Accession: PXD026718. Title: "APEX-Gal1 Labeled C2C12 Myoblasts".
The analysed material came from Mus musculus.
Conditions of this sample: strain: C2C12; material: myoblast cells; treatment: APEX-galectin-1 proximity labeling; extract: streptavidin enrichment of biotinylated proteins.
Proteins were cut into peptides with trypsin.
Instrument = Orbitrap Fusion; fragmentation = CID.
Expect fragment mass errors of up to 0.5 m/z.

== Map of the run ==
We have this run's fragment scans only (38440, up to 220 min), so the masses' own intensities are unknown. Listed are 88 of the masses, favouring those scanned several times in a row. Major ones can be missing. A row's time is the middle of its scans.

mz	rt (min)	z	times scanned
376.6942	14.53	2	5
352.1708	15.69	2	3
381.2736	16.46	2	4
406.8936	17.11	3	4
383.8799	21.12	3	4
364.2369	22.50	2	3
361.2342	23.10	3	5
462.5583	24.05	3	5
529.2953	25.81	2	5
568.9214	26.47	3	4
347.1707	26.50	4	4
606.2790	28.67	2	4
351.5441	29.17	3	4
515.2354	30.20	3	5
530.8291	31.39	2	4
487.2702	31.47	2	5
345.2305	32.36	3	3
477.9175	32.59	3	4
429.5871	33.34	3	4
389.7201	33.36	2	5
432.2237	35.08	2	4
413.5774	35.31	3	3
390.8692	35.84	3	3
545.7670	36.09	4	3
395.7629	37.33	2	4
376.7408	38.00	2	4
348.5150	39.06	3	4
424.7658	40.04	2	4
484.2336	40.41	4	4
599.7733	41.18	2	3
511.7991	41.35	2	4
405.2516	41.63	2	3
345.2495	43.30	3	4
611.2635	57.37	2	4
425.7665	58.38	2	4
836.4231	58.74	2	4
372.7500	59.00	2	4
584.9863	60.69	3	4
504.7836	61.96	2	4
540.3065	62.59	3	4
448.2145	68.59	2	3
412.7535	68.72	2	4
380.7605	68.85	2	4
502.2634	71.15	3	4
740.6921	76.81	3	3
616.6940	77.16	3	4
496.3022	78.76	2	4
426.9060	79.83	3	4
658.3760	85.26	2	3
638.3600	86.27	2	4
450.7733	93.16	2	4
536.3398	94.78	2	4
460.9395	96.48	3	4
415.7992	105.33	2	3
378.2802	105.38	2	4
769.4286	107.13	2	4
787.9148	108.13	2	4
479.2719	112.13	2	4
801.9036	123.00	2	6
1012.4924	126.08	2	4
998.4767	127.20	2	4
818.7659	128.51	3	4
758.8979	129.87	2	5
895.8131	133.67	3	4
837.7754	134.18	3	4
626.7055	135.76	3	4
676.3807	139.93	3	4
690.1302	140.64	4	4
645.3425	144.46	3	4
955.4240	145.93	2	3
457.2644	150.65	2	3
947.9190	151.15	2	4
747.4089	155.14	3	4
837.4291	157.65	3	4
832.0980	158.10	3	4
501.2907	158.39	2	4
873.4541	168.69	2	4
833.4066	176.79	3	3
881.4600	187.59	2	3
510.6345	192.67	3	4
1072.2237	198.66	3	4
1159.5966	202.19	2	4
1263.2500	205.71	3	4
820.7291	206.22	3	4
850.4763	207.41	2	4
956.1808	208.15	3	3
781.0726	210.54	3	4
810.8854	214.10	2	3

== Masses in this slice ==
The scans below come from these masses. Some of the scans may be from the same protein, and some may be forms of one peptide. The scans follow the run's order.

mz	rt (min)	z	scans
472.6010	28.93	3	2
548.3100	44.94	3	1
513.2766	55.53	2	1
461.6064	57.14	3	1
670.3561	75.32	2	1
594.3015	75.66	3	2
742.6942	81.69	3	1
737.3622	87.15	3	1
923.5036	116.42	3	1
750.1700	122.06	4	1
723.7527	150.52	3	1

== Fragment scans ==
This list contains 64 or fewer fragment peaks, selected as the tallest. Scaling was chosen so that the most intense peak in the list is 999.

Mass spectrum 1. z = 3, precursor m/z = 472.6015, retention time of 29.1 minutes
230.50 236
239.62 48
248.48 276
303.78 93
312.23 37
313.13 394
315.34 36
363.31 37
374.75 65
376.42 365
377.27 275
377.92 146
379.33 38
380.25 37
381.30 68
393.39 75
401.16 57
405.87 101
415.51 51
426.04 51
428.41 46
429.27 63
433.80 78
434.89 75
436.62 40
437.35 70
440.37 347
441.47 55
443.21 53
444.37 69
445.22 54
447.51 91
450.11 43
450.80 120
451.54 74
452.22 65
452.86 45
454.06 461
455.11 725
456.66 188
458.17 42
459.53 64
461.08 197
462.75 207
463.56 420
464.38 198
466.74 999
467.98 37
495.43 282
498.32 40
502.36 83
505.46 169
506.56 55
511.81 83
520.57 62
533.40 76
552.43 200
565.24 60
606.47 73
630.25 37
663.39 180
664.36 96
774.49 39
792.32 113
Proposed peptides:
- K[TMT6plex]HEEGTEK[TMT6plex] (confidence 40%)
- [TMT6plex]-KHEEGTEK[TMT6plex] (confidence 35%)
Peaks accounted for (first sequence):
| m/z | ion |
|---|---|
| 466.74 | prec-H2O+++ |
| 313.13 | b3++ |
| 376.42 | y1 |
| 495.43 | b2 |
| 248.48 | b2++ |
| 456.66 | b6++ |
| 663.39 | y4 |
| 505.46 | y2 |
| 792.32 | y5 |
| 405.87 | b5++ |
| 664.36 | y4 13C |
| 303.78 | y3++ or b3-H2O++ |
| 447.51 | b6-H2O++ |
| 511.81 | b7-H2O++ |
| 506.56 | y2 13C |

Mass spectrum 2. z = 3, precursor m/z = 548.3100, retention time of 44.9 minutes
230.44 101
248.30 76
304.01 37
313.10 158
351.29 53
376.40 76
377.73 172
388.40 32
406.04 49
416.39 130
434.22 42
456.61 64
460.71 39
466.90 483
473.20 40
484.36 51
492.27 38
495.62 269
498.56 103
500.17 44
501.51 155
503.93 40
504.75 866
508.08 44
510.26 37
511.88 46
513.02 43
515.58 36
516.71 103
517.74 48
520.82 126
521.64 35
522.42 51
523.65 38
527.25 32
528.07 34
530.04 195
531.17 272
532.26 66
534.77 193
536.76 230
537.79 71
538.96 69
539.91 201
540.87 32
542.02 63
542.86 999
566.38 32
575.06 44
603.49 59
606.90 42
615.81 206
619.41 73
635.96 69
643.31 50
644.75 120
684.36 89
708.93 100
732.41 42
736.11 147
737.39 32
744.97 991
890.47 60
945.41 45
Proposed peptides:
- K[TMT6plex]HEEGTEK[TMT6plex]LN (confidence 45%)
- [TMT6plex]-KHEEGTEK[TMT6plex]LN (confidence 15%)
Peaks accounted for (first sequence):
| m/z | ion |
|---|---|
| 504.75 | b9+++ |
| 466.90 | b8+++ |
| 313.10 | b3++ |
| 501.51 | y7-H2O++ |
| 520.82 | b7++ |
| 890.47 | y6 |
| 603.49 | y3 |
| 643.31 | y9++ |
| 732.41 | y4 |
| 510.26 | y7++ |

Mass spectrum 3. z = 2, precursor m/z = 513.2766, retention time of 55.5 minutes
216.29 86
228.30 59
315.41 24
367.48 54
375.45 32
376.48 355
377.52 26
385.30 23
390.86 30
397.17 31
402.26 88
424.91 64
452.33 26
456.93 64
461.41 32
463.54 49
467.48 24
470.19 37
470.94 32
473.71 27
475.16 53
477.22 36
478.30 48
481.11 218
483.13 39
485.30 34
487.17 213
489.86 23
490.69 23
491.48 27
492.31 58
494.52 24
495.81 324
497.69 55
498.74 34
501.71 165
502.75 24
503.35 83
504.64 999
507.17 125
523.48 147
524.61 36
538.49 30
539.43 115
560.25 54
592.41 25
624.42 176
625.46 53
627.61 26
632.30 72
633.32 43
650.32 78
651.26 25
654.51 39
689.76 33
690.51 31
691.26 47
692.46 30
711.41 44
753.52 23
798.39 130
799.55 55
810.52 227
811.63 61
Proposed peptides:
- SQGETFK[TMT6plex] (confidence 99%)
Peaks accounted for:
| m/z | ion |
|---|---|
| 504.64 | prec-H2O++ |
| 376.48 | y1 |
| 810.52 | y5 |
| 624.42 | y3 |
| 523.48 | y2 |
| 402.26 | b4 |
| 216.29 | b2 |
| 503.35 | b5 |
| 650.32 | b6 |
| 632.30 | b6-H2O |
| 811.63 | y5 13C |
| 625.46 | y3 13C |
| 524.61 | y2 13C |
| 485.30 | b5-H2O |
| 377.52 | y1 13C |
| 651.26 | b6 13C |
| 385.30 | b4-NH3 |
| 753.52 | y4 |

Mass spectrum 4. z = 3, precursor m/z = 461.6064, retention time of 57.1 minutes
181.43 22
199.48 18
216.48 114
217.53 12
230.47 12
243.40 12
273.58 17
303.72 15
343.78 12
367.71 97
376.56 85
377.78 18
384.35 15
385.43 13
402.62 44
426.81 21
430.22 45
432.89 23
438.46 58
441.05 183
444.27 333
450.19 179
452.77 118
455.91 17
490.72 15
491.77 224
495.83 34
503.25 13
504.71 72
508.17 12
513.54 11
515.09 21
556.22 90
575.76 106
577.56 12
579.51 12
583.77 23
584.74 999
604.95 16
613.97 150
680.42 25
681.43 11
Relative to scan 3, this peptide measures about 357.26 Da heavier. The peaks in common include that scan's b2, b4 and y1.
Proposed peptides:
- SQGETFK[TMT6plex]K[TMT6plex] (confidence 99%)
Peaks accounted for:
| m/z | ion |
|---|---|
| 584.74 | y6++ |
| 491.77 | y4++ |
| 441.05 | y3++ |
| 216.48 | b2 |
| 575.76 | y6-H2O++ |
| 367.71 | y2++ |
| 556.22 | y5++ |
| 376.56 | y1 |
| 504.71 | b7++ |
| 402.62 | b4 |

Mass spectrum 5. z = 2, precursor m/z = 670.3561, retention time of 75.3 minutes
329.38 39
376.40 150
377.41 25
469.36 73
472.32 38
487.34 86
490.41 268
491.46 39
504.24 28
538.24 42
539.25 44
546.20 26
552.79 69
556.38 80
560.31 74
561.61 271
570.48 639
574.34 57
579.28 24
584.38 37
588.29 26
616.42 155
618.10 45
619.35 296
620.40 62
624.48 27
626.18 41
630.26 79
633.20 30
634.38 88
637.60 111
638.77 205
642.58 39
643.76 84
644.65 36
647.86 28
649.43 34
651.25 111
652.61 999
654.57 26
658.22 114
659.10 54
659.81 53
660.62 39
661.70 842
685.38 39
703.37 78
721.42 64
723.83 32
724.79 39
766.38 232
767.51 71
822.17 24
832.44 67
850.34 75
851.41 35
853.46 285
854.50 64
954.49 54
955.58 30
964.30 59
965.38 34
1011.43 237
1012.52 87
Proposed peptides:
- SLQGTSFENK[TMT6plex] (confidence 99%)
Peaks accounted for:
| m/z | ion |
|---|---|
| 661.70 | prec-H2O++ |
| 570.48 | y8++ |
| 619.35 | y3 |
| 853.46 | y5 |
| 490.41 | y2 |
| 1011.43 | y7 |
| 766.38 | y4 |
| 376.40 | y1 |
| 1012.52 | y7 13C |
| 487.34 | b5 |
| 556.38 | b6-H2O |
| 703.37 | b7-H2O |
| 850.34 | b8 |
| 767.51 | y4 13C |
| 832.44 | b8-H2O |
| 721.42 | b7 |
| 854.50 | y5 13C |
| 620.40 | y3 13C |
| 964.30 | b9 |
| 574.34 | b6 |
| 954.49 | y6 |
| 491.46 | y2 13C |
| 472.32 | y2-H2O |
| 851.41 | b8 13C |
| 965.38 | b9 13C |
| 955.58 | y6 13C |
| 377.41 | y1 13C |

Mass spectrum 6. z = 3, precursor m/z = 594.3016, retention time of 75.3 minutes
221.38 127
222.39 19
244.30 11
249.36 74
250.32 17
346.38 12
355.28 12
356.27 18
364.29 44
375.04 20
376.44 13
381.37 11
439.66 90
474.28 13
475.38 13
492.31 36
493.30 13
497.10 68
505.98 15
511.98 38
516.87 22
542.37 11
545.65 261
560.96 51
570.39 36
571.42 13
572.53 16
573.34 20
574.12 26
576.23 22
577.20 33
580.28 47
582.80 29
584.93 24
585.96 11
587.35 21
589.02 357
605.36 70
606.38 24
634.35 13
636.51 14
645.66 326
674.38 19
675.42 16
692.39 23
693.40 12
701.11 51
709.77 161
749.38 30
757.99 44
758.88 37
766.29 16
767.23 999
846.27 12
Proposed peptides:
- TFDQLSPDESK[TMT6plex]ER (confidence 99%)
Peaks accounted for:
| m/z | ion |
|---|---|
| 767.23 | y11++ |
| 589.02 | y8++ |
| 645.66 | y9++ |
| 545.65 | y7++ |
| 709.77 | y10++ |
| 221.38 | a2 |
| 439.66 | y5++ |
| 249.36 | b2 |
| 605.36 | b5 |
| 497.10 | y6++ |
| 364.29 | b3 |
| 492.31 | b4 |
| 606.38 | b5 13C |
| 692.39 | b6 |
| 587.35 | b5-H2O |
| 375.04 | y4++ |
| 493.30 | b4 13C |
| 693.40 | b6 13C |

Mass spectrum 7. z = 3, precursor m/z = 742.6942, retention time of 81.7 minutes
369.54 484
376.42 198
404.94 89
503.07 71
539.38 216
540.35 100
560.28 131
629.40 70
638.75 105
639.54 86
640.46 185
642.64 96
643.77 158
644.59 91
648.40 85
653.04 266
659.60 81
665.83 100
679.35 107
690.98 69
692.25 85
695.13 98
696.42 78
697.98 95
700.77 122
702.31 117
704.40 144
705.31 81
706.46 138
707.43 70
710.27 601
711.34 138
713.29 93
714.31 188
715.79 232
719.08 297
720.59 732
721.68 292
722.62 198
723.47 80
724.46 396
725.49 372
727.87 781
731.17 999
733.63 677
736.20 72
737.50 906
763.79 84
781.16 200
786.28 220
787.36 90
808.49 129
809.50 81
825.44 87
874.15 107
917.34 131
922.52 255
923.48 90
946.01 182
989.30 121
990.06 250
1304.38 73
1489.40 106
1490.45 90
Proposed peptides:
- M[Oxidation]TSGSWTETHAVNAPTYK[TMT6plex] (confidence 99%)
Peaks accounted for:
| m/z | ion |
|---|---|
| 737.50 | y4 |
| 710.27 | b13++ |
| 369.54 | y4++ |
| 653.04 | b12++ |
| 922.52 | y6 |
| 539.38 | y2 |
| 781.16 | y12++ |
| 376.42 | y1 |
| 640.46 | y3 |
| 946.01 | y15++ |
| 808.49 | y5 |
| 874.15 | y13++ |
| 665.83 | y10++ |
| 540.35 | y2 13C |
| 923.48 | y6 13C |
| 404.94 | y5++ or y9-H2O+++ |
| 809.50 | y5 13C |

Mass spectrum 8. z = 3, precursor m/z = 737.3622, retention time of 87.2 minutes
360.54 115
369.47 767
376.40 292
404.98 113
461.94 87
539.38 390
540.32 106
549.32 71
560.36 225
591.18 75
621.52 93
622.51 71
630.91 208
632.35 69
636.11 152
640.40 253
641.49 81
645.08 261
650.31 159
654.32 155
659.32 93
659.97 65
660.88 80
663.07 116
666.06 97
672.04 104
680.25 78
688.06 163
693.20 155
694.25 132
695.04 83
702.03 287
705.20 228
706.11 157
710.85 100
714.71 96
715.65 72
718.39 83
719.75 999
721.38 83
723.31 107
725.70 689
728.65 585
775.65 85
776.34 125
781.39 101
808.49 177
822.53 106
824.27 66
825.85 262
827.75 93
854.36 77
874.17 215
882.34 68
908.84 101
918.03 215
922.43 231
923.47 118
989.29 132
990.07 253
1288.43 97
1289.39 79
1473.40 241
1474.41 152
Against scan 7, this peptide measures about 16.00 Da lighter. Recurring here: scan 7's y2, y3, y4++, y5, y6, y10++, y12++ and y13++. Shifted by that mass, divided by the ion's charge: that scan's b12++ to 645.08, b13++ to 702.03.
Proposed peptides:
- MTSGSWTETHAVNAPTYK[TMT6plex] (confidence 99%)
Peaks accounted for:
| m/z | ion |
|---|---|
| 369.47 | y4++ |
| 539.38 | y2 |
| 376.40 | y1 or b7++ |
| 702.03 | b13++ |
| 645.08 | b12++ |
| 640.40 | y3 |
| 922.43 | y6 |
| 874.17 | y13++ |
| 808.49 | y5 |
| 650.31 | b6 |
| 923.47 | y6 13C |
| 723.31 | a7 |
| 540.32 | y2 13C |
| 781.39 | y12++ |
| 1288.43 | b12 |
| 666.06 | y10++ |
| 461.94 | y6++ |
| 721.38 | y11-H2O++ |
| 641.49 | y3 13C |
| 1289.39 | b12 13C |
| 632.35 | b6-H2O |
| 659.97 | y16+++ |

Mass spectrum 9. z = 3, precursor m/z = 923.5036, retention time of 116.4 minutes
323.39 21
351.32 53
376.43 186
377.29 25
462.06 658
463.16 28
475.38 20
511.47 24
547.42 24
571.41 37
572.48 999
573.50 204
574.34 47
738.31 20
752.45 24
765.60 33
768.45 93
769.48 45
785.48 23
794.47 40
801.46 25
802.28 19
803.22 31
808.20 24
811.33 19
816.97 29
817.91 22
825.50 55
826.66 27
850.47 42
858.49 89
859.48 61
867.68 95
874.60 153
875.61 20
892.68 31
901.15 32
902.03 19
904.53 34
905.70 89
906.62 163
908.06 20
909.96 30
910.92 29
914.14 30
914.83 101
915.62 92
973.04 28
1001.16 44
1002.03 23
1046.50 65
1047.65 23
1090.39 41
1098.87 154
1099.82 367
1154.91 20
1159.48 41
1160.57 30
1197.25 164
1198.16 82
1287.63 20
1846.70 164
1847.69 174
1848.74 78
Proposed peptides:
- K[TMT6plex]ESEETIIQTDEDVPGPVPVK[TMT6plex] (confidence 90%)
- [TMT6plex]-KESEETIIQTDEDVPGPVPVK[TMT6plex] (confidence 5%)
Peaks accounted for (first sequence):
| m/z | ion |
|---|---|
| 572.48 | y3 |
| 462.06 | y7++ |
| 573.50 | y3 13C |
| 376.43 | y1 |
| 1847.69 | b14 13C |
| 1846.70 | b14 |
| 1197.25 | b20++ or y20-H2O++ |
| 1098.87 | b18++ |
| 874.60 | b13++ |
| 914.83 | b14-H2O++ |
| 768.45 | y5 |
| 1046.50 | b7 |
| 825.50 | y6 |
| 574.34 | b3 |
| 769.48 | y5 13C |
| 1001.16 | b16++ |
| 1159.48 | b8 |
| 904.53 | y7-H2O |
| 1160.57 | b8 13C |
| 816.97 | b12++ |
| 826.66 | y6 13C |
| 377.29 | y1 13C |
| 511.47 | y8++ |
| 752.45 | b11++ |
| 1047.65 | b7 13C |
| 1287.63 | b9 |
| 475.38 | y2 |

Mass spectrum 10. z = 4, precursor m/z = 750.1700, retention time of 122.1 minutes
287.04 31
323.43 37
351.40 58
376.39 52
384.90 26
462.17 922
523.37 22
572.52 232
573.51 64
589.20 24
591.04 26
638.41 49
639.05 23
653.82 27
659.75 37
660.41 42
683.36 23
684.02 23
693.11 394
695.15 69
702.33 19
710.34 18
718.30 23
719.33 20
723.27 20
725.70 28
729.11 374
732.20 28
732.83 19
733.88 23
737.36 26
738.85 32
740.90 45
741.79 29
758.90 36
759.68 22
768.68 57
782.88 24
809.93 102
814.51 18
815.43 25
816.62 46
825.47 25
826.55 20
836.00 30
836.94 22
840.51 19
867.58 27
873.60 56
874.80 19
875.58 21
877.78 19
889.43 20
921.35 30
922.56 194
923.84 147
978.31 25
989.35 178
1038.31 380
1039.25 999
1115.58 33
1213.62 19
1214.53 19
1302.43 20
Relative to scan 9, this peptide measures about 229.16 Da heavier. Shared peaks include scan 9's y1, y3, y5 and y7++. Shifted by that mass, divided by the ion's charge: scan 9's b13++ to 989.35, b16++ to 1115.58.
Proposed peptides:
- [TMT6plex]-K[TMT6plex]ESEETIIQTDEDVPGPVPVK[TMT6plex] (confidence 99%)
Peaks accounted for:
| m/z | ion |
|---|---|
| 462.17 | y7++ |
| 1038.31 | b14++ |
| 572.52 | y3 |
| 922.56 | y7 |
| 989.35 | b13++ |
| 809.93 | b10++ |
| 695.15 | b8++ |
| 573.51 | y3 13C |
| 768.68 | y5 |
| 376.39 | y1 |
| 638.41 | b7++ |
| 1115.58 | b16++ |
| 384.90 | y5++ |

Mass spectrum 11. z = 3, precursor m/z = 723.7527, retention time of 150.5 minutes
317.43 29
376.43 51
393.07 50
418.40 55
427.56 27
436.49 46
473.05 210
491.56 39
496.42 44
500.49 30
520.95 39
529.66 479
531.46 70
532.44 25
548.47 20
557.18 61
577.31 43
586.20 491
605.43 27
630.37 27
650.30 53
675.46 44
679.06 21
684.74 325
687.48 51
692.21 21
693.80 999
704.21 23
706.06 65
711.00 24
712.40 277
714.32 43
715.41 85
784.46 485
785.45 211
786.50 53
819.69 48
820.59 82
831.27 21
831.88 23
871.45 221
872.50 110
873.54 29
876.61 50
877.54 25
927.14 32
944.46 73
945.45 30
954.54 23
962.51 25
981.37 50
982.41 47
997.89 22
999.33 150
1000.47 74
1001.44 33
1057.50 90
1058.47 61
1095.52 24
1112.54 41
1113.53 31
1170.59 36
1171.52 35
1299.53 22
Proposed peptides:
- [TMT6plex]-ELTGSNLLLQSPGVLTAAR (confidence 99%)
Peaks accounted for:
| m/z | ion |
|---|---|
| 693.80 | b11++ |
| 586.20 | b9++ |
| 784.46 | y8 |
| 529.66 | b8++ |
| 684.74 | b11-H2O++ |
| 871.45 | y9 |
| 785.45 | y8 13C |
| 473.05 | b7++ |
| 999.33 | y10 |
| 872.50 | y9 13C |
| 1057.50 | b8 |
| 1000.47 | y10 13C |
| 944.46 | b7 |
| 531.46 | y5 |
| 1058.47 | b8 13C |
| 418.40 | y4 |
| 687.48 | y7 |
| 876.61 | b15++ |
| 1112.54 | y11 |
| 1170.59 | b9 |
| 927.14 | b16++ |
| 1113.53 | y11 13C |
| 500.49 | y10++ |
| 945.45 | b7 13C |
| 532.44 | y5 13C |
| 831.27 | b6 |

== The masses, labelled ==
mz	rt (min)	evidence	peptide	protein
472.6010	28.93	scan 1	K[TMT6plex]HEEGTEK[TMT6plex] (only a guess)	Evi2a, if the peptide is right
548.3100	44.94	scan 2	K[TMT6plex]HEEGTEK[TMT6plex]LN (only a guess)	Evi2a, if the peptide is right
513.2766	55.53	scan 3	SQGETFK[TMT6plex]	Evi2a
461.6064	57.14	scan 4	SQGETFK[TMT6plex]K[TMT6plex]	Evi2a
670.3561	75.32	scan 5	SLQGTSFENK[TMT6plex]	Ptprk
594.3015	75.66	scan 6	TFDQLSPDESK[TMT6plex]ER	Rcn1
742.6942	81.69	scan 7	M[Oxidation]TSGSWTETHAVNAPTYK[TMT6plex]	Ptprk
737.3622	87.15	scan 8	MTSGSWTETHAVNAPTYK[TMT6plex]	Ptprk
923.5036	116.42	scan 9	K[TMT6plex]ESEETIIQTDEDVPGPVPVK[TMT6plex] (site uncertain)	Ptprk
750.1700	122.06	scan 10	[TMT6plex]-K[TMT6plex]ESEETIIQTDEDVPGPVPVK[TMT6plex]	Ptprk
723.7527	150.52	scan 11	[TMT6plex]-ELTGSNLLLQSPGVLTAAR	Evi2a

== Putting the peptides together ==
- Scans 3, 4 and 11: 3 peptides of Protein EVI2A (Evi2a, P20934). These scans cover residues 107-114 and 193-211 of its 223 residues. Scans 1 and 2 may belong here too.
- Scans 5, 7, 8, 9 and 10: 3 peptides of Receptor-type tyrosine-protein phosphatase kappa (Ptprk, P35822). These scans cover residues 331-348 and 475-505 of its 1457 residues.